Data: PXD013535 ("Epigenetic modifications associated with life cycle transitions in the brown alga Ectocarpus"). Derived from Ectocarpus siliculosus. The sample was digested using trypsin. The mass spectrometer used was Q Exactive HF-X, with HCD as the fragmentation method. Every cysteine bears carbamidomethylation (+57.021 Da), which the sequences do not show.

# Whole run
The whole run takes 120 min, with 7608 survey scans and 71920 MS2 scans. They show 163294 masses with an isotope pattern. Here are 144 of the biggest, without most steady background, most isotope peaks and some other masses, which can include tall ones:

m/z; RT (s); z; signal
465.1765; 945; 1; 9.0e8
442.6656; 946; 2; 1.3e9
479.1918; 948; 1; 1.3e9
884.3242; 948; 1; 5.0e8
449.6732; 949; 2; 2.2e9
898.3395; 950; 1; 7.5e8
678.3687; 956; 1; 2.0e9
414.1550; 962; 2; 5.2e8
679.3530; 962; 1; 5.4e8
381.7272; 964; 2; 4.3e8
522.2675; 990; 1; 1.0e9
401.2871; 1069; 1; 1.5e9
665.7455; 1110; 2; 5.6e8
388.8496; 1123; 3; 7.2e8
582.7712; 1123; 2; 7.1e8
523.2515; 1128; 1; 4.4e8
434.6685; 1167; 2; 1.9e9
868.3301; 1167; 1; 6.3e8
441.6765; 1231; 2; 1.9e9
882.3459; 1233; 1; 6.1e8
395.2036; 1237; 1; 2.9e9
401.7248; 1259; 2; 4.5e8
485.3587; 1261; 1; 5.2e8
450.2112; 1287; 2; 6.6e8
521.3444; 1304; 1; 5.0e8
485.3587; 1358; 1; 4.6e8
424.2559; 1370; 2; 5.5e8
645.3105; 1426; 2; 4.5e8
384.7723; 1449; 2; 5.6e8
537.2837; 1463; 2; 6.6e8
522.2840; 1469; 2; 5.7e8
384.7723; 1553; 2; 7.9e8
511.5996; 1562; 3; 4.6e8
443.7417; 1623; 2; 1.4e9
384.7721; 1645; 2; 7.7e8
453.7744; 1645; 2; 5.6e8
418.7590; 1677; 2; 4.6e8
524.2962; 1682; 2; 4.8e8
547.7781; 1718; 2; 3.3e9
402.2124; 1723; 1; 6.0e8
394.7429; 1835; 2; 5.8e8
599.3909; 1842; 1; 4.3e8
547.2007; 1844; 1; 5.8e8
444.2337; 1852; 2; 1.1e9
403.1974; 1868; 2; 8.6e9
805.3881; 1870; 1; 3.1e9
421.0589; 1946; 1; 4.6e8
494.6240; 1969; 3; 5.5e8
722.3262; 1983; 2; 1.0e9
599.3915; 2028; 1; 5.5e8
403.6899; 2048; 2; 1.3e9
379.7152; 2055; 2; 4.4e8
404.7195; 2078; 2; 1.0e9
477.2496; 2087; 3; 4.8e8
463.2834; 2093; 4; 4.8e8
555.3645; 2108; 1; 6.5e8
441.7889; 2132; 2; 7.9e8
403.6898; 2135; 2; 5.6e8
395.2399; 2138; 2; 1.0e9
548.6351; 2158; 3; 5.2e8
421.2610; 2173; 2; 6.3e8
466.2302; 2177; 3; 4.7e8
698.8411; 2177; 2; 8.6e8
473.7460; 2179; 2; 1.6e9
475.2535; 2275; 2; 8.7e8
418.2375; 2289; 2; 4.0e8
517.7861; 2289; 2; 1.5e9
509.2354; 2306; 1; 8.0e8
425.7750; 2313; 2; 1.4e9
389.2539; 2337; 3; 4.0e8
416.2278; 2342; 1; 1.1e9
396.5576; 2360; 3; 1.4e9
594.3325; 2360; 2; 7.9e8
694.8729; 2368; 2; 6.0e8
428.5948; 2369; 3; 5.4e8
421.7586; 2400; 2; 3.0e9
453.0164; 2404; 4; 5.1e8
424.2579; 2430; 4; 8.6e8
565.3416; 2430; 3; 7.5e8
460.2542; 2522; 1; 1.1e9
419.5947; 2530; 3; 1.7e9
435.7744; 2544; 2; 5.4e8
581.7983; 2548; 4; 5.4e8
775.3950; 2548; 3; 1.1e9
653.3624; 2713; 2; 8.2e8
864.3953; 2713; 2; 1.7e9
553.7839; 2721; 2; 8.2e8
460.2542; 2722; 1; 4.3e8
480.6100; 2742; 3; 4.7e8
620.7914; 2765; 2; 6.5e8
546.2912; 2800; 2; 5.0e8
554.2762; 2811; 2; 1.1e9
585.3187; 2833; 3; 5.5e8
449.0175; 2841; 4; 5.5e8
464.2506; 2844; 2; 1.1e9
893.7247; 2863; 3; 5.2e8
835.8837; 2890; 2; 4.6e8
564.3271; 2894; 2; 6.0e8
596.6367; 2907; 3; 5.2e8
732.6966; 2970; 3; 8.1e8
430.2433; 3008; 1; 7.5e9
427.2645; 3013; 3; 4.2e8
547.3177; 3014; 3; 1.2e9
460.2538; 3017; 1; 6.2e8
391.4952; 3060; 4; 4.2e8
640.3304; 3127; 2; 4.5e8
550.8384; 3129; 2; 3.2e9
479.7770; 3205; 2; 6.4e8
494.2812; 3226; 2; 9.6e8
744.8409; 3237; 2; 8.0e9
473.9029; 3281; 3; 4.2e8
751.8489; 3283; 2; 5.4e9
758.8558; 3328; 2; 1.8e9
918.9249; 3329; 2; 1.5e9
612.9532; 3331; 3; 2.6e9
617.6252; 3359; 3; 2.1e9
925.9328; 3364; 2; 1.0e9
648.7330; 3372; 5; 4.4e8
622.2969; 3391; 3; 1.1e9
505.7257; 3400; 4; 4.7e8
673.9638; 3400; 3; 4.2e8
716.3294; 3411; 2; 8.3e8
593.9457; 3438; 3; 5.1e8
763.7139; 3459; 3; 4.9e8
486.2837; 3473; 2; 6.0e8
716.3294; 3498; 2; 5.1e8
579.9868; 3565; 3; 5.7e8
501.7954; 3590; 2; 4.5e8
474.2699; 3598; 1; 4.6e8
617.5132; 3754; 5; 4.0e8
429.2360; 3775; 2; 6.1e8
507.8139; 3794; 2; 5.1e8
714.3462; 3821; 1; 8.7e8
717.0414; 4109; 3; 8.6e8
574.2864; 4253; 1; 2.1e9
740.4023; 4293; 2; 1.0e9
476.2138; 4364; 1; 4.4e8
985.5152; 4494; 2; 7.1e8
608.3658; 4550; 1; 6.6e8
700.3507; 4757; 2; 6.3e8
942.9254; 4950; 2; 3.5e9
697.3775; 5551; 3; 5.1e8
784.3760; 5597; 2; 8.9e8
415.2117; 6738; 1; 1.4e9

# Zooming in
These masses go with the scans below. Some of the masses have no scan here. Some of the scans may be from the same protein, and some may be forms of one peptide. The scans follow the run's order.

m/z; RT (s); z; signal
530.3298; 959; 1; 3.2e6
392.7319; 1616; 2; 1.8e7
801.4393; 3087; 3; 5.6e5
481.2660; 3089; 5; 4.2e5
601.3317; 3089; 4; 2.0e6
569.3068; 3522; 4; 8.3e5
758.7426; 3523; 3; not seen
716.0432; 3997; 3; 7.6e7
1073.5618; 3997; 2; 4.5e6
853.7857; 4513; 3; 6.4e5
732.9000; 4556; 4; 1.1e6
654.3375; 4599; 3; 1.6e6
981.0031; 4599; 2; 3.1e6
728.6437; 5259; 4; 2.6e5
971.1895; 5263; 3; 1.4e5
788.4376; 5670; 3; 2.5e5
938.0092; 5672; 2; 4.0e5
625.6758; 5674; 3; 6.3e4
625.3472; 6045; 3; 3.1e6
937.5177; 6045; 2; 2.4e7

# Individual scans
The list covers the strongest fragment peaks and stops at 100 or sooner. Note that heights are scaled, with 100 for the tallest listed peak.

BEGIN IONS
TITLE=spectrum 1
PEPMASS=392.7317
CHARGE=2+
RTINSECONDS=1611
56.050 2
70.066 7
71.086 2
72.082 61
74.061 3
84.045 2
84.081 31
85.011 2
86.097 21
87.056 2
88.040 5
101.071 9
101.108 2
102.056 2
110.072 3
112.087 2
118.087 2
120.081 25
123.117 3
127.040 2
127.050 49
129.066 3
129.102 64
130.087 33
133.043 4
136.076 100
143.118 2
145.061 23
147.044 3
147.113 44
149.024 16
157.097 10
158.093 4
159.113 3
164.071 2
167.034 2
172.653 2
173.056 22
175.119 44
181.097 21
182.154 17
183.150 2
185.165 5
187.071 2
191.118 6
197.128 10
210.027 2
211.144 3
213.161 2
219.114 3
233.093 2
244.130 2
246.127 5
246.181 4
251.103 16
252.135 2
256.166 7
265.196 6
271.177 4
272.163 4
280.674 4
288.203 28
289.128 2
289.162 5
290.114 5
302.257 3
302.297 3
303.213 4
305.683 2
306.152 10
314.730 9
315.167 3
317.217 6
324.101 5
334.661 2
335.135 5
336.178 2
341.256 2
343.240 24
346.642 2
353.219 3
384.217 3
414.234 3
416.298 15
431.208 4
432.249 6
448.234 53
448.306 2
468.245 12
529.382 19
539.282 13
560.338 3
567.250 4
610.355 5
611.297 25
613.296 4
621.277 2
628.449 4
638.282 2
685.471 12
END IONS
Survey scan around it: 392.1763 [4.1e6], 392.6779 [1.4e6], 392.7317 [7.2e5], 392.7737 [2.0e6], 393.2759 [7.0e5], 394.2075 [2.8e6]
Suggested sequence: (-17.03)-QIKDAVK 0.70 or something else 0.30
Protein: Large ribosomal subunit protein uL23 N-terminal domain-containing protein (Esi_0184_0026, D7FP15), if the peptide is right
Peak assignments: y(1)-H2O at 129.10; immonium V at 72.08; y(1) at 147.11; y(1)-NH3 at 130.09; immonium K-NH3 at 84.08; immonium L/I at 86.10; b(5) at 539.28; b(4) at 468.25; a(2) at 197.13; immonium Q at 101.07; y(3) at 317.22; y(4) at 432.25; immonium D at 88.04; y(5) 2+ at 280.67; y(5)-NH3 2+ at 272.16; y(2) at 246.18; y(4)-H2O at 414.23; internal KDA at 315.17; y(5) at 560.34; precursor-NH3 2+ at 384.22; b(3) at 353.22; a(1) at 84.05; immonium K at 101.11

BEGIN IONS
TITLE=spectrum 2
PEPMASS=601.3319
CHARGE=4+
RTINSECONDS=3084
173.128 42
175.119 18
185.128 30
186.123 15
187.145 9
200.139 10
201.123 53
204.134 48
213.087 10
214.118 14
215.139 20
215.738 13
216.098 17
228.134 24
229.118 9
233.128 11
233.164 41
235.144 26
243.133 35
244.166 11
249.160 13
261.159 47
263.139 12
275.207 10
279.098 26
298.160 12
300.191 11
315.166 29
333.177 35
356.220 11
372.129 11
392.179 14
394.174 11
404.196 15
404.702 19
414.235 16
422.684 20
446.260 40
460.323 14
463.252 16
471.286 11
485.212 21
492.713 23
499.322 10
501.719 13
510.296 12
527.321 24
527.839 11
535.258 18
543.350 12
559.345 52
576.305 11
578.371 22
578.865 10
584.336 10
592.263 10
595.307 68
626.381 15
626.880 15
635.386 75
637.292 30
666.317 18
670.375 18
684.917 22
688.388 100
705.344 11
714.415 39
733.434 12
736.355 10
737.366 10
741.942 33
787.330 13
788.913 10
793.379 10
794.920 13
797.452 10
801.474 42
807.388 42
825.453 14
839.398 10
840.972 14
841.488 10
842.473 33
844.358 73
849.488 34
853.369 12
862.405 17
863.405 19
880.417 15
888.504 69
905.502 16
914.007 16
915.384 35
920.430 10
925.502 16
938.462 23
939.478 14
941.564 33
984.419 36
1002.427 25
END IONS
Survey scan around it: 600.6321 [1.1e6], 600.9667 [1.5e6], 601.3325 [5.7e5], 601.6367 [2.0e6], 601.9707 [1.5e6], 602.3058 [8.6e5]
Suggested sequence: ALYDIESQNVNTLIRPDGKKK 0.99
Protein: Large ribosomal subunit protein uL23 N-terminal domain-containing protein (Esi_0184_0026, D7FP15)
Peak assignments: y(11) 2+ at 635.39; y(15) 2+ at 849.49; y(13) 2+ at 741.94; b(2) at 185.13; y(12) 2+ at 684.92; y(10) 2+ at 578.37; y(16) 2+ at 914.01; y(16)-NH3 2+ at 905.50; y(11)-NH3 2+ at 626.88; y(11)-H2O 2+ at 626.38; y(4) at 460.32; y(15)-NH3 2+ at 840.97; y(13)-NH3 2+ at 733.43; b(6) at 705.34; b(5) at 576.31; y(9) 2+ at 527.84; y(2) at 275.21; y(14)-NH3 2+ at 797.45; b(8) at 920.43
Probable second peptide in the scan: M(+15.99)SHISTGGGASLELLEGK (3+), giving y(2) at 204.13; y(3) at 333.18; y(4) at 446.26; y(5) at 559.35; y(6) at 688.39; y(7) at 801.47; b(9) at 844.36; y(8) at 888.50; b(11) at 1002.43

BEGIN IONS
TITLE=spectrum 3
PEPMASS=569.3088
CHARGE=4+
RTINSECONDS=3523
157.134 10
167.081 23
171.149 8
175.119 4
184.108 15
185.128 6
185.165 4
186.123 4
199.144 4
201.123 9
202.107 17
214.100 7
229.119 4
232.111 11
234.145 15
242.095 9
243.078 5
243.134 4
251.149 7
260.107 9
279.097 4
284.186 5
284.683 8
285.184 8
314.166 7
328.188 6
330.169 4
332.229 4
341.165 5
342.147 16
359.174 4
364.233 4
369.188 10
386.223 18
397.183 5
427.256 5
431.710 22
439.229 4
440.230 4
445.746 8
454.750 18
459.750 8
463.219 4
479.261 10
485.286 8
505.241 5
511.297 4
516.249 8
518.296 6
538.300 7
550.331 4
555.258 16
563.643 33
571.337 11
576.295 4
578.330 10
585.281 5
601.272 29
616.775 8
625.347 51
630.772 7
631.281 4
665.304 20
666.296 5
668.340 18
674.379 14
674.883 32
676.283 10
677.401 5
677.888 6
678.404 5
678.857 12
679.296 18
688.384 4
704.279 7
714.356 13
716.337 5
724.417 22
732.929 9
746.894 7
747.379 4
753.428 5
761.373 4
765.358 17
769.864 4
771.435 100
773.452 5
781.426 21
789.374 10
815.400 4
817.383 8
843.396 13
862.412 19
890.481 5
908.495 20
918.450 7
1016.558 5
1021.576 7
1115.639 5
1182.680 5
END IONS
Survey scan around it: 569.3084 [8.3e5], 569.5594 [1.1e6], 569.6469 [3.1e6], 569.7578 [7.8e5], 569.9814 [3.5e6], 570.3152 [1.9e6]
Against scan 2, the neutral mass is about 128.09 Da lighter. Recurring here: scan 2's b(2). Moved by the same mass, divided by the ion's charge: scan 2's y(4) to 332.23 (y(3) here), y(11) 2+ to 571.34 (y(10) 2+ here), y(13) 2+ to 677.89 (y(12) 2+ here).
Suggested sequence: ALYDIESQNVNTLIRPDGKK 0.90
Protein: Large ribosomal subunit protein uL23 N-terminal domain-containing protein (Esi_0184_0026, D7FP15)
Peak assignments: y(10) 2+ at 571.34; a(2) at 157.13; y(12) 2+ at 677.89; b(2) at 185.13; b(4) at 463.22; y(3) at 332.23
Probable second peptide in the scan: QMVVDIIHPGVANVSK (3+), giving y(2) at 234.15; b(2) at 260.11; b(3) at 359.17; y(5) at 518.30; y(7) at 674.38; y(8) at 771.44; y(9) at 908.50; y(10) at 1021.58

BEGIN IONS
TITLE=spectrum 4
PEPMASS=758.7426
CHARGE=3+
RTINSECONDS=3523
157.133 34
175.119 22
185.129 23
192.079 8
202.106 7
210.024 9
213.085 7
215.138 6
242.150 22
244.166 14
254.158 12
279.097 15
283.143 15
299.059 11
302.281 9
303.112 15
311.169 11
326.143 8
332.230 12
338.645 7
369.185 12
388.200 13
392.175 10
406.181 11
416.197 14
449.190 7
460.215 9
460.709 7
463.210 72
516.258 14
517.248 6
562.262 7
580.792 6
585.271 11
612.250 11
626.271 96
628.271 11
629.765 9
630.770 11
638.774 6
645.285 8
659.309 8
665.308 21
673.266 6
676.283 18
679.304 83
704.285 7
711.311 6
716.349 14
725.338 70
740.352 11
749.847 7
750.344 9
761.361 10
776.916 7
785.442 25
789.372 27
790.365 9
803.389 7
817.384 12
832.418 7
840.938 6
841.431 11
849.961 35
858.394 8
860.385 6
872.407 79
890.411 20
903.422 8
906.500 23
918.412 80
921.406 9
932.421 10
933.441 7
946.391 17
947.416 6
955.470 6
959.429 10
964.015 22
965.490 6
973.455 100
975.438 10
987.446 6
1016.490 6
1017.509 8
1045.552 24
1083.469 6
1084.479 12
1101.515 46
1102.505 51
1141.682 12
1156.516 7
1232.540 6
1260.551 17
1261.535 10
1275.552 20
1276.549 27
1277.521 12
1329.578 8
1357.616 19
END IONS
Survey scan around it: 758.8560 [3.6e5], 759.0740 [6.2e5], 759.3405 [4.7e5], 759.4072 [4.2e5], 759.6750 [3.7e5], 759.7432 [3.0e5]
The same neutral mass as scan 3, in a different charge state and at about the same time. The peaks in common include that scan's b(2), b(4) and y(3).
Suggested sequence: ALYDIESQNVNTLIRPDGKK 0.90
Protein: Large ribosomal subunit protein uL23 N-terminal domain-containing protein (Esi_0184_0026, D7FP15)
Peak assignments: b(4) at 463.21; y(15) 2+ at 849.96; a(2) at 157.13; y(14) 2+ at 785.44; y(18) 2+ at 1045.55; y(16) 2+ at 906.50; b(2) at 185.13; y(17) 2+ at 964.02; y(3) at 332.23; y(10) at 1141.68; y(15)-NH3 2+ at 841.43; b(8)-NH3 at 903.42; y(14)-NH3 2+ at 776.92; y(15)-H2O 2+ at 840.94

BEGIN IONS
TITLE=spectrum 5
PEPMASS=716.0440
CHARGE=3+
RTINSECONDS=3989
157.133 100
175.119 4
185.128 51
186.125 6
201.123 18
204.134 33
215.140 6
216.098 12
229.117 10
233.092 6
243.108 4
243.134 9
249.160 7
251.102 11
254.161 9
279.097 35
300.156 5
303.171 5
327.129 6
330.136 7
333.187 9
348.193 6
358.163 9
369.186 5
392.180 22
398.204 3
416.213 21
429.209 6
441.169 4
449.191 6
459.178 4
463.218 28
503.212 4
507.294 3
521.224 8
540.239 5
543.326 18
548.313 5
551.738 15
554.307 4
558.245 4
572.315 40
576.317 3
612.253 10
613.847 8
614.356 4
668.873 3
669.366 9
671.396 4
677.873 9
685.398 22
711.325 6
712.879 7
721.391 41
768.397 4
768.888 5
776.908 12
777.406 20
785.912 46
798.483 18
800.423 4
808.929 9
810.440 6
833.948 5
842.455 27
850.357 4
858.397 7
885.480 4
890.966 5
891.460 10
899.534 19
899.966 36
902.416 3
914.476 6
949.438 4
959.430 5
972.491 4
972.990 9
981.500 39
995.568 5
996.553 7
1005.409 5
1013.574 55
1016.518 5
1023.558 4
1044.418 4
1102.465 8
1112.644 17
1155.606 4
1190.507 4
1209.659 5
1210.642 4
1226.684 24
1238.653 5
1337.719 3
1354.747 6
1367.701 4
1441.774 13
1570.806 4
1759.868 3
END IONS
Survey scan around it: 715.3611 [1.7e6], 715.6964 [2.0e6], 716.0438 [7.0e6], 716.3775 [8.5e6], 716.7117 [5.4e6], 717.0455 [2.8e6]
Compared with scan 4, this peptide measures about 128.10 Da lighter. The peaks in common include that scan's b(2) and b(4). Moved by the same mass, divided by the ion's charge: scan 4's y(3) to 204.13 (y(2) here), y(10) to 1013.57 (y(9) here), y(14) 2+ to 721.39 (y(13) 2+ here), y(15) 2+ to 785.91 (y(14) 2+ here), y(16) 2+ to 842.46 (y(15) 2+ here).
Suggested sequence: ALYDIESQNVNTLIRPDGK 0.99
Protein: Large ribosomal subunit protein uL23 N-terminal domain-containing protein (Esi_0184_0026, D7FP15)
Peak assignments: a(2) at 157.13; y(9) at 1013.57; b(2) at 185.13; y(14) 2+ at 785.91; y(13) 2+ at 721.39; y(5) at 572.32; y(17) 2+ at 981.50; y(16) 2+ at 899.97; internal YD at 279.10; y(2) at 204.13; b(4) at 463.22; y(15) 2+ at 842.46; y(11) at 1226.68; y(6) at 685.40; internal LYD at 392.18; y(4) at 416.21; y(14)-NH3 2+ at 777.41; y(8) at 899.53; internal DI-CO at 201.12; y(7) at 798.48; y(10) at 1112.64; y(13) at 1441.77; internal SQ at 216.10; y(14)-H2O 2+ at 776.91; internal YD-CO at 251.10; internal DI at 229.12; y(16)-NH3 2+ at 891.46; y(12)-NH3 2+ at 669.37; internal IE at 243.13; internal RP at 254.16; y(12) 2+ at 677.87; internal DIE at 358.16; y(17)-NH3 2+ at 972.99; internal YDIE at 521.22; y(11) 2+ at 613.85; y(9)-NH3 at 996.55; y(13)-NH3 2+ at 712.88; b(3) at 348.19; y(12) at 1354.75; b(16) 2+ at 914.48; y(2)-H2O at 186.13; internal TL at 215.14; internal SQNV at 429.21; y(15)-NH3 2+ at 833.95; internal RPD at 369.19; y(9)-H2O at 995.57; y(10)-NH3 2+ at 548.31; y(16)-H2O 2+ at 890.97; y(11)-NH3 at 1209.66; internal QN at 243.11; y(5)-H2O at 554.31; y(14) at 1570.81; y(17)-H2O 2+ at 972.49; b(8)-H2O at 902.42; y(12)-NH3 at 1337.72; y(9) 2+ at 507.29; y(4)-H2O at 398.20; y(12)-H2O 2+ at 668.87

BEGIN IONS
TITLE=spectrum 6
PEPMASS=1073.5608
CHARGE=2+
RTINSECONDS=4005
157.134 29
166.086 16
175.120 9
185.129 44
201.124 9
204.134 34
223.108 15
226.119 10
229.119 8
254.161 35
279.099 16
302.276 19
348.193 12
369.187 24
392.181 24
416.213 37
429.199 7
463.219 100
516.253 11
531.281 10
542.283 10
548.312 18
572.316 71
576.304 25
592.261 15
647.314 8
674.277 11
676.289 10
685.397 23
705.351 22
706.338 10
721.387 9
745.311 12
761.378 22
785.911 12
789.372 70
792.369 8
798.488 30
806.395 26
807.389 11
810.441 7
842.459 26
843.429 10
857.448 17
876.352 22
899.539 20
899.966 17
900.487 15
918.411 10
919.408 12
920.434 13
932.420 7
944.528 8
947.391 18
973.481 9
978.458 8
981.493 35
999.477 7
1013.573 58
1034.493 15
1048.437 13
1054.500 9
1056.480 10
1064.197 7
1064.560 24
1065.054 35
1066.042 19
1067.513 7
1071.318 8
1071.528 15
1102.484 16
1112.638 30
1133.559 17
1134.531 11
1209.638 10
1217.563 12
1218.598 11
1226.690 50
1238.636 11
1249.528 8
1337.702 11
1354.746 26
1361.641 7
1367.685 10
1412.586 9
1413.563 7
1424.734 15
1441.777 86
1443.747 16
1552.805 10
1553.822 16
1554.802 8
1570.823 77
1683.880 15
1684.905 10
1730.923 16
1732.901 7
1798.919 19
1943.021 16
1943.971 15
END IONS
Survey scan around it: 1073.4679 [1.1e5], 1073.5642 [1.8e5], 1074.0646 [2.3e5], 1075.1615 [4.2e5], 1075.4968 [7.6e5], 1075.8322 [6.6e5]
The same neutral mass as scan 5, at another charge and at about the same time. Shared peaks include scan 5's y(12), y(13), y(13) 2+, y(14), y(14) 2+, y(15) 2+, y(16) 2+ and y(17) 2+.
Suggested sequence: ALYDIESQNVNTLIRPDGK 0.99
Protein: Large ribosomal subunit protein uL23 N-terminal domain-containing protein (Esi_0184_0026, D7FP15)
Peak assignments: b(4) at 463.22; y(13) at 1441.78; y(14) at 1570.82; y(5) at 572.32; y(9) at 1013.57; y(11) at 1226.69; b(2) at 185.13; y(4) at 416.21; precursor-NH3 2+ at 1065.05; internal RP at 254.16; y(17) 2+ at 981.49; y(2) at 204.13; y(7) at 798.49; y(10) at 1112.64; a(2) at 157.13; y(15) 2+ at 842.46; y(12) at 1354.75; b(5) at 576.30; internal LYD at 392.18; internal RPD at 369.19; precursor-H2O 2+ at 1064.56; y(6) at 685.40; b(6) at 705.35; y(8) at 899.54; y(16) at 1798.92; y(10)-NH3 2+ at 548.31; b(10) at 1133.56; y(16) 2+ at 899.97; b(15)-NH3 2+ at 857.45; y(14)-NH3 at 1553.82; b(15) at 1730.92; internal YD at 279.10; b(17) at 1943.02; b(9) at 1034.49; y(13)-NH3 at 1424.73; y(17)-H2O at 1943.97; y(15) at 1683.88; b(8) at 920.43; y(14) 2+ at 785.91; b(3) at 348.19; y(12)-NH3 at 1337.70; y(14)-H2O at 1552.81; y(11)-NH3 at 1209.64; internal DI-CO at 201.12; y(13) 2+ at 721.39; internal DI at 229.12; b(7) at 792.37

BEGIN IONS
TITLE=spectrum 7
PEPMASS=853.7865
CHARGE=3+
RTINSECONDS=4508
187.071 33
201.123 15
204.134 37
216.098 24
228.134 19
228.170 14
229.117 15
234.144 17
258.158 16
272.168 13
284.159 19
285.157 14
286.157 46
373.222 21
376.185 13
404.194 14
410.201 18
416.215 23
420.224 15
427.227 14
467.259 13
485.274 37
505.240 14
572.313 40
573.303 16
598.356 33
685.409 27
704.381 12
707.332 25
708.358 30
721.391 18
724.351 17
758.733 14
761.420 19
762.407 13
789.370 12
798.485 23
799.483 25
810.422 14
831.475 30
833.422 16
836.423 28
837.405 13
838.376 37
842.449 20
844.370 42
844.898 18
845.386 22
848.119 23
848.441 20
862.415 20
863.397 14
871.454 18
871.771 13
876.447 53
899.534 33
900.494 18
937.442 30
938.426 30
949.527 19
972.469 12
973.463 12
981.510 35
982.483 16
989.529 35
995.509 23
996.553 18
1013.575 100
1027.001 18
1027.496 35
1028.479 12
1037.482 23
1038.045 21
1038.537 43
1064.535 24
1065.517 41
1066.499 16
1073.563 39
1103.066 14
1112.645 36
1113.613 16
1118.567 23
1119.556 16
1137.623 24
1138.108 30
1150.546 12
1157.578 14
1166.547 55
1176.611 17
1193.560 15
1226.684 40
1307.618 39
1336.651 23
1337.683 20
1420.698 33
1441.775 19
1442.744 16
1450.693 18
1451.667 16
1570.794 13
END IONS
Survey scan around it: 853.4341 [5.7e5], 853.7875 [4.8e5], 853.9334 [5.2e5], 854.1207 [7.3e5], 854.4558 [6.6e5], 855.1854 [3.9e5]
Against scan 5, the neutral mass is about 413.23 Da heavier. Shared peaks include scan 5's y(8), y(9), y(10), y(11), y(13), y(13) 2+, y(15) 2+ and y(17) 2+. Moved by the same mass: that scan's b(2) to 598.36 (b(6) here), b(3) to 761.42 (b(7) here), b(4) to 876.45 (b(8) here).
Suggested sequence: DAVKALYDIESQNVNTLIRPDGK 0.99
Protein: Large ribosomal subunit protein uL23 N-terminal domain-containing protein (Esi_0184_0026, D7FP15)
Peak assignments: y(9) at 1013.58; b(8) at 876.45; y(11) at 1226.68; y(5) at 572.31; y(19) 2+ at 1073.56; y(2) at 204.13; b(5) at 485.27; y(10) at 1112.65; y(17) 2+ at 981.51; b(9) at 989.53; y(8) at 899.53; b(6) at 598.36; b(2) at 187.07; y(6) at 685.41; y(20) 2+ at 1137.62; b(10) at 1118.57; precursor-NH3 3+ at 848.12; y(7) at 798.49; y(4) at 416.22; y(18) 2+ at 1038.05; y(15) 2+ at 842.45; y(13) at 1441.78; b(7) at 761.42; y(9)-NH3 at 996.55; y(13) 2+ at 721.39; b(13) 2+ at 724.35; b(5)-H2O at 467.26
Probable second peptide in the scan: AAINGLTQVMSAEWSK (2+), giving y(2) at 234.14; y(3) at 420.22; b(5) at 427.23; y(6) at 707.33; y(7) at 838.38; y(8) at 937.44; y(10) at 1166.55; y(12) at 1336.65; y(13) at 1450.69

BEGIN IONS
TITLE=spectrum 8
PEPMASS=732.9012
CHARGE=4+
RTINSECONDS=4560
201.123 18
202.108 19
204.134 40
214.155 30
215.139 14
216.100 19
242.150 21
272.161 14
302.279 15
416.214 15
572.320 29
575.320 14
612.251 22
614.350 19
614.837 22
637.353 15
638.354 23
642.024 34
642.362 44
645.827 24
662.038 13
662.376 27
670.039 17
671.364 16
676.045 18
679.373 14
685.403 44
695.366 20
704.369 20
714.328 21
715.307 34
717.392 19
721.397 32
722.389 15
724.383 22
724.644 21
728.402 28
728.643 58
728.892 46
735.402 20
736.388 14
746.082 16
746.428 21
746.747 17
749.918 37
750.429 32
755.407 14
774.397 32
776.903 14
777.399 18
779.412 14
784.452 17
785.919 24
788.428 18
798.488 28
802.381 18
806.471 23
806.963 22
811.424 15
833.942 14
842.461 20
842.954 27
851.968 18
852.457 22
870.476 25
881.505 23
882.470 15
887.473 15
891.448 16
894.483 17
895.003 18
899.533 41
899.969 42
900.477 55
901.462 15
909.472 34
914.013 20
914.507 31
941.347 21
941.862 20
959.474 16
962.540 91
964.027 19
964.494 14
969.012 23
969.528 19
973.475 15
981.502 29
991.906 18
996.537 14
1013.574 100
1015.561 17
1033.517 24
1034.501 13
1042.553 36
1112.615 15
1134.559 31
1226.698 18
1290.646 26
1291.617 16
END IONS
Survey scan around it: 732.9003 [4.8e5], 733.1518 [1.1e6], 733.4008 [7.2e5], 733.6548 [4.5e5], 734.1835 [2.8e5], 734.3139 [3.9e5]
Against scan 7, this peptide measures about 369.24 Da heavier. Shared peaks include that scan's y(6), y(7), y(8), y(9), y(11), y(13) 2+, y(15) 2+ and y(17) 2+.
Suggested sequence: QIKDAVKALYDIESQNVNTLIRPDGK 0.99
Protein: Large ribosomal subunit protein uL23 N-terminal domain-containing protein (Esi_0184_0026, D7FP15)
Peak assignments: y(9) at 1013.57; precursor-NH3 4+ at 728.64; b(16)-NH3 2+ at 900.48; precursor-NH3 4+ M+1 at 728.89; y(6) at 685.40; y(16) 2+ at 899.97; y(8) at 899.53; y(2) at 204.13; y(13) 2+ at 721.40; a(2) at 214.16; y(5) at 572.32; y(17) 2+ at 981.50; y(7) at 798.49; precursor-H2O 4+ at 728.40; b(15)-H2O 2+ at 842.95; y(14) 2+ at 785.92; b(6)-NH3 at 638.35; b(11)-NH3 2+ at 614.84; b(2) at 242.15; b(13)-H2O 2+ at 735.40; y(15) 2+ at 842.46; b(11)-H2O 2+ at 614.35; y(14)-NH3 2+ at 777.40; b(15) 2+ at 851.97; y(11) at 1226.70; y(16)-NH3 2+ at 891.45; y(4) at 416.21; y(15)-NH3 2+ at 833.94; y(9)-NH3 at 996.54; y(14)-H2O 2+ at 776.90; b(14)-NH3 2+ at 779.41

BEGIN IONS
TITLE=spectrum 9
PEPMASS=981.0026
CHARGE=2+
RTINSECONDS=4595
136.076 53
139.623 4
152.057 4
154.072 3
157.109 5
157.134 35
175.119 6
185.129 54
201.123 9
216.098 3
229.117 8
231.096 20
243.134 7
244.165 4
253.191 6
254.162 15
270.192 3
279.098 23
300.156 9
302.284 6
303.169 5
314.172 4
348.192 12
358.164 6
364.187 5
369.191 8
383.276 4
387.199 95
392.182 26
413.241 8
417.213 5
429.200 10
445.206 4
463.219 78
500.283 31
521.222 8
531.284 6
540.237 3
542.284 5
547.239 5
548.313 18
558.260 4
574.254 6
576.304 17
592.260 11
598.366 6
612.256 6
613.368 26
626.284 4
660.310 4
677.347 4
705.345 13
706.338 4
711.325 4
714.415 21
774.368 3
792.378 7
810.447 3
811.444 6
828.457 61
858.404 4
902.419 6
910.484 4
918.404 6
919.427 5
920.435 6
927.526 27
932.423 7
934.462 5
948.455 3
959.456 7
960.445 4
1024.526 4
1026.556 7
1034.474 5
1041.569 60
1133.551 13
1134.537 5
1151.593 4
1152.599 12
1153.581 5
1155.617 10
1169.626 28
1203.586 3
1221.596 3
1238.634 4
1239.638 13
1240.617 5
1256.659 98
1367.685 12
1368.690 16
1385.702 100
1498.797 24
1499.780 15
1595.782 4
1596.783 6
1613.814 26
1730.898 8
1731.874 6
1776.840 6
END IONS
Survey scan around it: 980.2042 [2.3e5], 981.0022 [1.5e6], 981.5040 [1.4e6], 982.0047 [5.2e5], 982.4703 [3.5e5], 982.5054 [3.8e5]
Relative to scan 6, the neutral mass is about 185.12 Da lighter. The peaks in common include that scan's b(4), b(5), b(6), b(7), b(8), b(9), b(10) and b(15). Moved by the same mass: scan 6's y(4) to 231.10 (y(2) here), y(5) to 387.20 (y(3) here), y(6) to 500.28 (y(4) here), y(7) to 613.37 (y(5) here), y(8) to 714.42 (y(6) here).
Suggested sequence: ALYDIESQNVNTLIRPD 0.99
Protein: Large ribosomal subunit protein uL23 N-terminal domain-containing protein (Esi_0184_0026, D7FP15)
Peak assignments: y(12) at 1385.70; y(11) at 1256.66; y(3) at 387.20; b(4) at 463.22; y(7) at 828.46; y(9) at 1041.57; b(2) at 185.13; immonium Y at 136.08; a(2) at 157.13; y(4) at 500.28; y(10) at 1169.63; y(8) at 927.53; y(5) at 613.37; y(14) at 1613.81; internal LYD at 392.18; y(13) at 1498.80; internal YD at 279.10; y(6) at 714.42; y(2) at 231.10; b(5) at 576.30; y(12)-H2O M+1 at 1368.69; internal RP at 254.16; b(10) at 1133.55; y(11)-NH3 at 1239.64; b(6) at 705.35; y(10)-NH3 at 1152.60; b(3) at 348.19; y(12)-H2O at 1367.69; internal DI-CO at 201.12; internal DI at 229.12; b(15) at 1730.90; y(3)-H2O at 369.19; internal YDIE at 521.22; internal IE at 243.13; b(7) at 792.38; b(8) at 920.44; y(14)-NH3 at 1596.78; b(8)-H2O at 902.42; b(9) at 1034.47; b(4)-H2O at 445.21; internal LIR at 383.28; a(6) at 677.35; internal SQ at 216.10; y(7)-H2O at 810.45; internal IR at 270.19; b(7)-H2O at 774.37

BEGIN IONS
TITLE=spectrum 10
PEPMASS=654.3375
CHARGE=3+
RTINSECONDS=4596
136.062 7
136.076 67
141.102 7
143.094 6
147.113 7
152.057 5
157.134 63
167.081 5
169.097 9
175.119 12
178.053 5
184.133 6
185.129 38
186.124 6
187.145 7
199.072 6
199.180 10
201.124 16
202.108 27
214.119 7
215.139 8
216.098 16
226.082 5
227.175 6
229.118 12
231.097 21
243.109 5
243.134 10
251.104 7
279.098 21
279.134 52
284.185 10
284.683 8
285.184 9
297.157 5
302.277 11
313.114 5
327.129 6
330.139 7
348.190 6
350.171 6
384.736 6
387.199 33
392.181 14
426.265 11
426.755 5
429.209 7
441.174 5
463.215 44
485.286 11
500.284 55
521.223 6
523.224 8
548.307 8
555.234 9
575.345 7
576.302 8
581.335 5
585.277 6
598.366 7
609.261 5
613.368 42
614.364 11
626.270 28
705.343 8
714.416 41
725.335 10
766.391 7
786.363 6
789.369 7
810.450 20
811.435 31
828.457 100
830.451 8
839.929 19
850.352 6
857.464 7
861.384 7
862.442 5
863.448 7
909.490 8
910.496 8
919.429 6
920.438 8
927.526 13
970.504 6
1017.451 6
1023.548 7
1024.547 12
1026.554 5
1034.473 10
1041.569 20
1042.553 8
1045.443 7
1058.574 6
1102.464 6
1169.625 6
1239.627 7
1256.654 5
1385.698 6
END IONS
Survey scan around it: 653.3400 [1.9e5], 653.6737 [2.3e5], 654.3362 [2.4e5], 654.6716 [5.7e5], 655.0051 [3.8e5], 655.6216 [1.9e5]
The same neutral mass as scan 9, at another charge and at about the same time. Recurring here: scan 9's y(5), y(6), y(7), y(8), y(9), y(10), y(11) and y(12).
Suggested sequence: ALYDIESQNVNTLIRPD 0.99
Protein: Large ribosomal subunit protein uL23 N-terminal domain-containing protein (Esi_0184_0026, D7FP15)
Peak assignments: y(7) at 828.46; immonium Y at 136.08; a(2) at 157.13; y(4) at 500.28; b(4) at 463.22; y(5) at 613.37; y(6) at 714.42; b(2) at 185.13; y(3) at 387.20; y(7)-NH3 at 811.44; y(2) at 231.10; internal YD at 279.10; y(9) at 1041.57; y(7)-H2O at 810.45; internal DI-CO at 201.12; internal SQ at 216.10; internal LYD at 392.18; y(8) at 927.53; y(9)-NH3 at 1024.55; internal DI at 229.12; internal IE at 243.13; internal LI-CO at 199.18; b(9) at 1034.47; internal TL at 215.14; b(5) at 576.30; b(6) at 705.34; y(8)-NH3 at 910.50; b(8) at 920.44; a(5) at 548.31; internal SQNV at 429.21; internal TL-CO at 187.15; y(9)-H2O at 1023.55; internal YD-CO at 251.10; internal NV at 214.12; internal SQN at 330.14; y(11)-NH3 at 1239.63; y(10) at 1169.63; internal NV-CO at 186.12; internal YDIE at 521.22; b(3) at 348.19; b(9)-NH3 at 1017.45; y(12) at 1385.70; internal LI at 227.18; internal QN at 243.11; y(11) at 1256.65

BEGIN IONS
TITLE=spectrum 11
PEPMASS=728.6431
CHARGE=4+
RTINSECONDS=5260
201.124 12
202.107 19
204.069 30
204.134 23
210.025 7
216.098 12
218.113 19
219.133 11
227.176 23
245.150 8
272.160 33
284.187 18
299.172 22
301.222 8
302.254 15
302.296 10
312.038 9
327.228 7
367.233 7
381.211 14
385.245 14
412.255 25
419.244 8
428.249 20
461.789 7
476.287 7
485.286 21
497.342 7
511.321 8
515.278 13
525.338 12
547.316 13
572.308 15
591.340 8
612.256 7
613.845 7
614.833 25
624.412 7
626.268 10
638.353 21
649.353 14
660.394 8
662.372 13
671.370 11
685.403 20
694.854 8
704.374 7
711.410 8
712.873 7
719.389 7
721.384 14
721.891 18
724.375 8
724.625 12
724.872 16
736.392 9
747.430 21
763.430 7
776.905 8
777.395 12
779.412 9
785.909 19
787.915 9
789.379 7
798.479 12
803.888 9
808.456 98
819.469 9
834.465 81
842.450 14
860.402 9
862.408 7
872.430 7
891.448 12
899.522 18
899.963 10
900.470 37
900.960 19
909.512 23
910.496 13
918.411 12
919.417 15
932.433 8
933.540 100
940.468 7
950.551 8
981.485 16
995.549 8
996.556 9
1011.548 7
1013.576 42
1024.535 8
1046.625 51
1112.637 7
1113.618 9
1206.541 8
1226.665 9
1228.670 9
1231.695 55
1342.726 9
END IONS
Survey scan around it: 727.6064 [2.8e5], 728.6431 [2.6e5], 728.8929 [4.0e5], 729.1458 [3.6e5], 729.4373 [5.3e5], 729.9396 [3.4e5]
Relative to scan 8, this peptide measures about 17.03 Da lighter. The peaks in common include that scan's y(7), y(8), y(9), y(13) 2+, y(14) 2+, y(15) 2+, y(16) 2+ and y(17) 2+.
Suggested sequence: (-17.03)-QIKDAVKALYDIESQNVNTLIRPDGK 0.99
Protein: Large ribosomal subunit protein uL23 N-terminal domain-containing protein (Esi_0184_0026, D7FP15)
Peak assignments: b(9)-NH3 at 933.54; y(9) at 1013.58; b(16) 2+ at 900.47; b(11) 2+ at 614.83; y(2) at 204.13; b(6) at 638.35; y(6) at 685.40; internal IKDA at 428.25; y(14) 2+ at 785.91; y(13) 2+ M+1 at 721.89; y(8) at 899.52; precursor-NH3 4+ M+2 at 724.87; y(17) 2+ at 981.49; y(5) at 572.31; y(13) 2+ at 721.38; y(15) 2+ at 842.45; b(12)-H2O 2+ at 662.37; b(16)-H2O 2+ at 891.45; y(7) at 798.48; precursor-NH3 4+ M+1 at 724.63; y(14)-NH3 2+ at 777.40; b(12) 2+ at 671.37; y(16) 2+ at 899.96; b(11) at 1228.67; b(14) 2+ at 779.41; y(9)-NH3 at 996.56; b(10) at 1113.62; b(8)-H2O at 819.47; y(11) at 1226.67; precursor-NH3 4+ at 724.38; y(9)-H2O at 995.55; y(14)-H2O 2+ at 776.91; b(9) at 950.55; b(8) 2+ at 419.24; y(13)-NH3 2+ at 712.87; internal KALY at 476.29; y(11) 2+ at 613.85; y(10) at 1112.64
Probable second peptide in the scan: LVAQVISSLTASLR (2+), giving b(4) at 412.26; b(5) at 511.32; y(5) at 547.32; y(7) at 747.43; y(8) at 834.47

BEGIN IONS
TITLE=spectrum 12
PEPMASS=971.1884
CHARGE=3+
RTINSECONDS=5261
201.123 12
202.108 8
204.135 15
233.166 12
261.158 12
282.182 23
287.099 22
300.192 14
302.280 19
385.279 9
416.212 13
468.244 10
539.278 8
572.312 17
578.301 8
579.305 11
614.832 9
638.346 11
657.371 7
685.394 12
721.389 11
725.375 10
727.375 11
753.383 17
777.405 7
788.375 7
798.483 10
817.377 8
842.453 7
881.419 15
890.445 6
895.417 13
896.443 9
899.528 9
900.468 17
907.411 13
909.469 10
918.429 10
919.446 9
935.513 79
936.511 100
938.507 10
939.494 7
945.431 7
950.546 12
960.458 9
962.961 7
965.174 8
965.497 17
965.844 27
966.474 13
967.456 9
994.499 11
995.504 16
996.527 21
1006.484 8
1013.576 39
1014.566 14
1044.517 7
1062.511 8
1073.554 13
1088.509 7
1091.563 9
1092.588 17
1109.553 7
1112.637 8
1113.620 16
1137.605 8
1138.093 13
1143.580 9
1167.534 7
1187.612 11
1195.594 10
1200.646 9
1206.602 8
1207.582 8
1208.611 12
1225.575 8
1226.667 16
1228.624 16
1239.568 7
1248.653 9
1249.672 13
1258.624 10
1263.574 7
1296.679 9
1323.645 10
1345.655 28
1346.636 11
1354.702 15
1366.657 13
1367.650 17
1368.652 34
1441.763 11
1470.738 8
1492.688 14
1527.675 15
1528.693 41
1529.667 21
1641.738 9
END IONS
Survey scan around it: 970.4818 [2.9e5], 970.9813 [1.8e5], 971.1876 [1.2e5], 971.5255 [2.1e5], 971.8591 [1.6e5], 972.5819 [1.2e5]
The same neutral mass as scan 11, at another charge and at about the same time. Recurring here: that scan's y(6), y(7), y(8), y(9), y(10), y(11), y(13) 2+ and y(15) 2+.
Suggested sequence: (-17.03)-QIKDAVKALYDIESQNVNTLIRPDGK 0.99
Protein: Large ribosomal subunit protein uL23 N-terminal domain-containing protein (Esi_0184_0026, D7FP15)
Peak assignments: y(9) at 1013.58; y(9)-NH3 at 996.53; b(16) 2+ at 900.47; precursor-NH3 3+ at 965.50; y(5) at 572.31; y(11) at 1226.67; b(10) at 1113.62; y(2) at 204.14; b(24) 2+ at 1354.70; y(19) 2+ at 1073.55; y(4) at 416.21; y(6) at 685.39; b(6) at 638.35; y(13) 2+ at 721.39; y(13) at 1441.76; b(13)-NH3 2+ at 727.38; y(7) at 798.48; b(4) at 468.24; y(8) at 899.53; b(22) 2+ at 1248.65; b(11) 2+ at 614.83; precursor-H2O 3+ at 965.17; y(20) 2+ at 1137.61; y(10) at 1112.64; b(5) at 539.28; y(14)-NH3 2+ at 777.41; y(15) 2+ at 842.45

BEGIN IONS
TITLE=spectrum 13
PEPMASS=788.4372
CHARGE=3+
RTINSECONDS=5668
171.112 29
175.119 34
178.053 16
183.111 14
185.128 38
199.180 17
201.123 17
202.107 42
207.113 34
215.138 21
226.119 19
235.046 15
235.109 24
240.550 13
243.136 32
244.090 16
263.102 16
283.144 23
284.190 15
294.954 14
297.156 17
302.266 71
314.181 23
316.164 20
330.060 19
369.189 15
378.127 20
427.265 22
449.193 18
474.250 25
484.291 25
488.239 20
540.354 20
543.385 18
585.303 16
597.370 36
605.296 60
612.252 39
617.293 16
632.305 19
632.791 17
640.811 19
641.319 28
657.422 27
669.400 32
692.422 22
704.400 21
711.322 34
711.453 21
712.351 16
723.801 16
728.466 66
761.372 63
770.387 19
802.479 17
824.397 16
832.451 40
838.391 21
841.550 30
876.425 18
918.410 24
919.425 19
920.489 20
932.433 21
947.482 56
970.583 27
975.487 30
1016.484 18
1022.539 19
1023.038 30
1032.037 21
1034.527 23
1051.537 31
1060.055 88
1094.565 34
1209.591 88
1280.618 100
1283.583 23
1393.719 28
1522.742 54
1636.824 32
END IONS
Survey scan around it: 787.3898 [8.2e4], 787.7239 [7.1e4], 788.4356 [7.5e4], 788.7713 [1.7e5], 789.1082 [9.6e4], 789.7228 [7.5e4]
Suggested sequence: AYVRLTQDFDALEIANKIGII 0.99
Protein: Large ribosomal subunit protein uL23 N-terminal domain-containing protein (Esi_0184_0026, D7FP15)
Peak assignments: b(11) at 1280.62; b(10) at 1209.59; b(19) 2+ at 1060.06; y(7) at 728.47; b(10) 2+ at 605.30; b(8) at 947.48; b(13) at 1522.74; b(7) at 832.45; internal AL at 185.13; a(2) at 207.11; b(9) at 1094.57; b(19)-NH3 2+ at 1051.54; y(8) at 841.55; b(18)-NH3 2+ at 1023.04; internal IG at 171.11; b(12) at 1393.72; y(6) at 657.42; y(9) at 970.58; b(8) 2+ at 474.25; b(2) at 235.11; internal ANK at 314.18; internal IANK at 427.27; b(6) at 704.40; y(7)-NH3 at 711.45; internal LT at 215.14; internal DFD at 378.13; b(3)-H2O at 316.16; b(18)-H2O 2+ at 1022.54; b(11) 2+ at 640.81; b(11)-NH3 2+ at 632.31; y(5) at 543.39; internal DF at 263.10; internal QD at 244.09

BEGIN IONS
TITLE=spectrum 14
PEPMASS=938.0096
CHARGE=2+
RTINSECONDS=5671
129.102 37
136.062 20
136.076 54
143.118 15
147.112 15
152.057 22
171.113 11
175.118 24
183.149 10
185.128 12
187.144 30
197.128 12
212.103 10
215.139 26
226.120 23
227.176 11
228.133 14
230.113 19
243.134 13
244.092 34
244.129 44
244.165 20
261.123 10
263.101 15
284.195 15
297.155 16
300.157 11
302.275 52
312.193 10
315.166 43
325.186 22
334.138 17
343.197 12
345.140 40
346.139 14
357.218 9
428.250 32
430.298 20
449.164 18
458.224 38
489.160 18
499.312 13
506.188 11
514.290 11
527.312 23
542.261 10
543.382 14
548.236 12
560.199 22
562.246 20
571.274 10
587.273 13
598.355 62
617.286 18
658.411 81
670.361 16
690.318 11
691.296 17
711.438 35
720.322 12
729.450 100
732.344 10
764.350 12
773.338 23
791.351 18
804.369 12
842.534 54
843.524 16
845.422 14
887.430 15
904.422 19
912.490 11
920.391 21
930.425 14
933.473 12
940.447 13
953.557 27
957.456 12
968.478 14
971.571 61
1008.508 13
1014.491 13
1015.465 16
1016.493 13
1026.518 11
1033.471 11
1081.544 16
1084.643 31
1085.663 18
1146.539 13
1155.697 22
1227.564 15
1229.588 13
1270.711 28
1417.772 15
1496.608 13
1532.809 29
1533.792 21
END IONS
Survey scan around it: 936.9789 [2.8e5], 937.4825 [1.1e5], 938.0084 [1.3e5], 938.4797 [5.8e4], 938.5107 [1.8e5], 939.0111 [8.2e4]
Suggested sequence: LTQDFDALEIAN(+0.98)KIGII 0.98
Protein: Large ribosomal subunit protein uL23 N-terminal domain-containing protein (Esi_0184_0026, D7FP15)
Peak assignments: y(7) at 729.45; y(6) at 658.41; y(9) at 971.57; y(8) at 842.53; internal AN(+0.98)K at 315.17; internal TQD at 345.14; b(4) at 458.22; internal IAN(+0.98)K at 428.25; y(10) at 1084.64; a(2) at 187.14; y(14) at 1532.81; y(12) at 1270.71; y(9)-H2O at 953.56; b(2) at 215.14; b(7)-H2O at 773.34; b(3)-H2O at 325.19; y(11) at 1155.70; b(7) at 791.35; internal DFDA at 449.16; internal FDA at 334.14; b(9)-H2O at 1015.47; y(13) at 1417.77; b(8)-NH3 at 887.43; y(3)-H2O at 284.20; y(5) at 543.38; b(5)-H2O at 587.27; b(2)-H2O at 197.13; b(6) at 720.32; b(3) at 343.20; b(9) at 1033.47; internal QDFD at 506.19; y(2)-H2O at 227.18

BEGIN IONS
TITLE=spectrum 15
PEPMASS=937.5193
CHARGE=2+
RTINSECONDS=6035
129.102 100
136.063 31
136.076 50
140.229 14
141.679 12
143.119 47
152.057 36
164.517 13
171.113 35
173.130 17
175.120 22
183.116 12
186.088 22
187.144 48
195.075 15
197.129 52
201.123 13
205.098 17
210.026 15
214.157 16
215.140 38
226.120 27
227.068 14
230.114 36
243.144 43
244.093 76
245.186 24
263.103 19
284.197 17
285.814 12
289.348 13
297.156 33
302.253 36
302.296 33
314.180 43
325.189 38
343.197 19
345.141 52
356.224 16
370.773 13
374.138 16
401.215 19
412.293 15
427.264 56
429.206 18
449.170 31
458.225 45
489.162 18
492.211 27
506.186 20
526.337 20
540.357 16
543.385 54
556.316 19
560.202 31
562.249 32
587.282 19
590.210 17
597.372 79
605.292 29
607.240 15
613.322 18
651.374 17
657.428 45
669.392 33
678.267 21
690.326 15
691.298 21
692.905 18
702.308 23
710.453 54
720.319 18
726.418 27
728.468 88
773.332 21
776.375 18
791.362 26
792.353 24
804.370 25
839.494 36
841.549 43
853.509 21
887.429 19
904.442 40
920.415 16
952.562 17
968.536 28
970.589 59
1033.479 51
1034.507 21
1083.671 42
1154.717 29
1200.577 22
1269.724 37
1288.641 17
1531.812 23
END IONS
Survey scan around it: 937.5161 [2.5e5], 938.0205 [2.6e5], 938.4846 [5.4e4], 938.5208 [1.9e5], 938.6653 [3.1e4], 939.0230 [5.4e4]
Against scan 14, this peptide measures about 0.98 Da lighter. Shared peaks include that scan's b(2), b(3), b(4), b(6), b(7), b(9) and y(5). Moved by the same mass: that scan's y(6) to 657.43, y(7) to 728.47, y(8) to 841.55, y(9) to 970.59, y(10) to 1083.67.
Suggested sequence: LTQDFDALEIANKIGII 0.99
Protein: Large ribosomal subunit protein uL23 N-terminal domain-containing protein (Esi_0184_0026, D7FP15)
Peak assignments: y(7) at 728.47; y(9) at 970.59; internal IANK at 427.26; y(5) at 543.39; b(2)-H2O at 197.13; internal TQD at 345.14; b(9) at 1033.48; a(2) at 187.14; y(6) at 657.43; b(4) at 458.23; internal ANK at 314.18; y(8) at 841.55; y(10) at 1083.67; b(8) at 904.44; b(3)-H2O at 325.19; b(2) at 215.14; y(12) at 1269.72; internal DFDA at 449.17; b(5) at 605.29; y(11) at 1154.72; internal TQDF at 492.21; b(7) at 791.36; y(2) at 245.19; y(14) at 1531.81; b(6)-H2O at 702.31; b(11)-NH3 at 1200.58; b(7)-H2O at 773.33; internal QDFD at 506.19; b(5)-H2O at 587.28; b(3) at 343.20; b(8)-NH3 at 887.43; b(6) at 720.32; y(3)-H2O at 284.20; internal KIGI at 412.29

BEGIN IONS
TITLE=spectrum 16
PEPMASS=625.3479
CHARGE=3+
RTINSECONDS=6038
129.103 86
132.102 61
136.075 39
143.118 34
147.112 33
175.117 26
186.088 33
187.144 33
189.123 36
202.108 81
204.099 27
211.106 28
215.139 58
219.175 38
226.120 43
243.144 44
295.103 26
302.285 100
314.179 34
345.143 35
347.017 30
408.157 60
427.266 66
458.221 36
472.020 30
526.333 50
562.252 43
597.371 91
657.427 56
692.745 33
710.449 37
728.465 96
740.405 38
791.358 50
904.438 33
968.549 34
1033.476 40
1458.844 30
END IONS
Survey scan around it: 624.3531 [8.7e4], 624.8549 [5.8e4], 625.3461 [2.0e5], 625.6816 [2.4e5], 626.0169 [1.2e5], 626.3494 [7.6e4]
Same neutral mass as scan 15, at another charge and at about the same time. Recurring here: that scan's b(2), b(4), b(7), b(8), b(9), y(6) and y(7).
Suggested sequence: LTQDFDALEIANKIGII 0.99
Protein: Large ribosomal subunit protein uL23 N-terminal domain-containing protein (Esi_0184_0026, D7FP15)
Peak assignments: y(7) at 728.47; internal IANK at 427.27; y(1) at 132.10; b(2) at 215.14; y(6) at 657.43; b(7) at 791.36; b(9) at 1033.48; b(4) at 458.22; internal ANK at 314.18; b(8) at 904.44; a(2) at 187.14

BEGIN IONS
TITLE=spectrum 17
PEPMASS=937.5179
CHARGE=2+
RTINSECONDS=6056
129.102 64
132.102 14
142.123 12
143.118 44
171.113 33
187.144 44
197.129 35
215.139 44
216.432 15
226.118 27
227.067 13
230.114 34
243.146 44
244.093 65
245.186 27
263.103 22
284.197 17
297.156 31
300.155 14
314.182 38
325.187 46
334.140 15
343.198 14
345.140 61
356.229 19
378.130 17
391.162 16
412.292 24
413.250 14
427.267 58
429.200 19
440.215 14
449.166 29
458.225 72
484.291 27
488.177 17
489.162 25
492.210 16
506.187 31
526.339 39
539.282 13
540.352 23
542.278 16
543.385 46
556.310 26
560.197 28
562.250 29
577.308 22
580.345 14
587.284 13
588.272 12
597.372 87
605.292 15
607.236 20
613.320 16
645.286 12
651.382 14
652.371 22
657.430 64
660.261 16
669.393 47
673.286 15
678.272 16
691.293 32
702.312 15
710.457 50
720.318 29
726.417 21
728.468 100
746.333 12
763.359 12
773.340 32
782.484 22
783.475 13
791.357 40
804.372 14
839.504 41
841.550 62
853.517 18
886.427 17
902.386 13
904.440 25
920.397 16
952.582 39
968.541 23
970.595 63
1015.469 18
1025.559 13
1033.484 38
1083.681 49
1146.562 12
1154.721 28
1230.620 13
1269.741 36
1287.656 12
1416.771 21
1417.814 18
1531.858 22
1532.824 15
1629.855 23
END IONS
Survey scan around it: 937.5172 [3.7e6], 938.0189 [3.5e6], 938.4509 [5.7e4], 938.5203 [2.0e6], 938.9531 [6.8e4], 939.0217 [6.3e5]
The same neutral mass as scan 16, at another charge and at about the same time. Recurring here: scan 16's b(2), b(4), b(7), b(8), b(9), y(1), y(6) and y(7).
Suggested sequence: LTQDFDALEIANKIGII 0.99
Protein: Large ribosomal subunit protein uL23 N-terminal domain-containing protein (Esi_0184_0026, D7FP15)
Peak assignments: y(7) at 728.47; b(4) at 458.23; y(6) at 657.43; y(9) at 970.60; y(8) at 841.55; internal TQD at 345.14; internal IANK at 427.27; y(10) at 1083.68; y(5) at 543.39; b(3)-H2O at 325.19; a(2) at 187.14; b(2) at 215.14; b(7) at 791.36; y(9)-H2O at 952.58; internal ANK at 314.18; b(9) at 1033.48; y(12) at 1269.74; b(2)-H2O at 197.13; b(7)-H2O at 773.34; internal QDFD at 506.19; b(6) at 720.32; internal DFDA at 449.17; y(11) at 1154.72; y(2) at 245.19; b(8) at 904.44; internal KIGI at 412.29; b(15) at 1629.86; internal DALE at 429.20; internal NKI at 356.23; b(9)-H2O at 1015.47; b(8)-H2O at 886.43; internal DFD at 378.13; y(3)-H2O at 284.20; internal TQDF at 492.21; internal QDF at 391.16; internal FDA at 334.14; b(6)-H2O at 702.31; b(5) at 605.29; y(1) at 132.10; b(3) at 343.20; b(4)-H2O at 440.22; internal DAL at 300.16; internal NKIG at 413.25; b(5)-H2O at 587.28; b(5)-NH3 at 588.27; b(10) at 1146.56; a(7) at 763.36

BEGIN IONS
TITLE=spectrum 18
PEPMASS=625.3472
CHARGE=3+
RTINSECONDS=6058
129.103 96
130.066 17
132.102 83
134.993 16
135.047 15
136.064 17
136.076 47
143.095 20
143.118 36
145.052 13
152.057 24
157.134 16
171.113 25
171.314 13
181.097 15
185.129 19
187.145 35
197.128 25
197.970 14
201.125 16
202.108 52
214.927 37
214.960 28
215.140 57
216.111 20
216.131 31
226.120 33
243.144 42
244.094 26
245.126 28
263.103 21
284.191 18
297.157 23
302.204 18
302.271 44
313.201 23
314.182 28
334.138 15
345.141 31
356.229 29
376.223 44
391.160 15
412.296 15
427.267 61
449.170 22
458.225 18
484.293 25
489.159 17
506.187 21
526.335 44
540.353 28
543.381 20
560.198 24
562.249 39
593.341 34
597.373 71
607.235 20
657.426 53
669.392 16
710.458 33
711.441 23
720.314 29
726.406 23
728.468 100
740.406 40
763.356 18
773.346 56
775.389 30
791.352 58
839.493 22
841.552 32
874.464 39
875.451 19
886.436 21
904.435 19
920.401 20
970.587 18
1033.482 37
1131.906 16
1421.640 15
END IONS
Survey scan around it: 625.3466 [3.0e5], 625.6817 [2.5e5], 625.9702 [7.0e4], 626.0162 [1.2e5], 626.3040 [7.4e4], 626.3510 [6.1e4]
The same neutral mass as scan 17, in a different charge state and at about the same time. Recurring here: that scan's b(8), b(9), y(1), y(5), y(6), y(7), y(8) and y(9).
Suggested sequence: LTQDFDALEIANKIGII 0.99
Protein: Large ribosomal subunit protein uL23 N-terminal domain-containing protein (Esi_0184_0026, D7FP15)
Peak assignments: y(7) at 728.47; y(1) at 132.10; internal IANK at 427.27; b(7) at 791.35; b(2) at 215.14; b(7)-H2O at 773.35; y(6) at 657.43; b(9) at 1033.48; a(2) at 187.15; y(8) at 841.55; internal TQD at 345.14; b(6) at 720.31; y(7)-NH3 2+ at 356.23; internal ANK at 314.18; b(2)-H2O at 197.13; y(7)-NH3 at 711.44; internal QDFD at 506.19; b(8)-H2O at 886.44; y(5) at 543.38; b(8) at 904.44; a(7) at 763.36; y(9) at 970.59; b(4) at 458.23; y(3) at 302.20; internal QDF at 391.16; internal FDA at 334.14

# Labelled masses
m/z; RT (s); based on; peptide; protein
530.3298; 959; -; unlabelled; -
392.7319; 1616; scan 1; (-17.03)-QIKDAVK (uncertain); Large ribosomal subunit protein uL23 N-terminal domain-containing protein (D7FP15), if the peptide is right
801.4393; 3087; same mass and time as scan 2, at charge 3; ALYDIESQNVNTLIRPDGKKK; Large ribosomal subunit protein uL23 N-terminal domain-containing protein (D7FP15)
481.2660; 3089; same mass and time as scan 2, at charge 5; ALYDIESQNVNTLIRPDGKKK; Large ribosomal subunit protein uL23 N-terminal domain-containing protein (D7FP15)
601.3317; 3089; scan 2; ALYDIESQNVNTLIRPDGKKK; Large ribosomal subunit protein uL23 N-terminal domain-containing protein (D7FP15)
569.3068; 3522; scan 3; ALYDIESQNVNTLIRPDGKK; Large ribosomal subunit protein uL23 N-terminal domain-containing protein (D7FP15)
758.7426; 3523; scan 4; ALYDIESQNVNTLIRPDGKK; Large ribosomal subunit protein uL23 N-terminal domain-containing protein (D7FP15)
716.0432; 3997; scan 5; ALYDIESQNVNTLIRPDGK; Large ribosomal subunit protein uL23 N-terminal domain-containing protein (D7FP15)
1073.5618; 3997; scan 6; ALYDIESQNVNTLIRPDGK; Large ribosomal subunit protein uL23 N-terminal domain-containing protein (D7FP15)
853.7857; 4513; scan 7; DAVKALYDIESQNVNTLIRPDGK; Large ribosomal subunit protein uL23 N-terminal domain-containing protein (D7FP15)
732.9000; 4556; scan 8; QIKDAVKALYDIESQNVNTLIRPDGK; Large ribosomal subunit protein uL23 N-terminal domain-containing protein (D7FP15)
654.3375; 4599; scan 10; ALYDIESQNVNTLIRPD; Large ribosomal subunit protein uL23 N-terminal domain-containing protein (D7FP15)
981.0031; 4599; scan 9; ALYDIESQNVNTLIRPD; Large ribosomal subunit protein uL23 N-terminal domain-containing protein (D7FP15)
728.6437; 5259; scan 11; (-17.03)-QIKDAVKALYDIESQNVNTLIRPDGK; Large ribosomal subunit protein uL23 N-terminal domain-containing protein (D7FP15)
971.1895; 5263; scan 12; (-17.03)-QIKDAVKALYDIESQNVNTLIRPDGK; Large ribosomal subunit protein uL23 N-terminal domain-containing protein (D7FP15)
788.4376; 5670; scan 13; AYVRLTQDFDALEIANKIGII; Large ribosomal subunit protein uL23 N-terminal domain-containing protein (D7FP15)
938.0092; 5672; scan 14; LTQDFDALEIAN(+0.98)KIGII; Large ribosomal subunit protein uL23 N-terminal domain-containing protein (D7FP15)
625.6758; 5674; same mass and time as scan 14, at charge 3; LTQDFDALEIAN(+0.98)KIGII; Large ribosomal subunit protein uL23 N-terminal domain-containing protein (D7FP15)
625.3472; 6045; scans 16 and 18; LTQDFDALEIANKIGII; Large ribosomal subunit protein uL23 N-terminal domain-containing protein (D7FP15)
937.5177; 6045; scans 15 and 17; LTQDFDALEIANKIGII; Large ribosomal subunit protein uL23 N-terminal domain-containing protein (D7FP15)

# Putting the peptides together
- Scans 2, 3, 4, 5, 6, 7, 8, 9, 10, 11, 12, 13, 14, 15, 16, 17 and 18: 8 peptides of Large ribosomal subunit protein uL23 N-terminal domain-containing protein (Esi_0184_0026, D7FP15). These scans cover residues 96-144 of its 144 residues. Scan 1 may belong here too.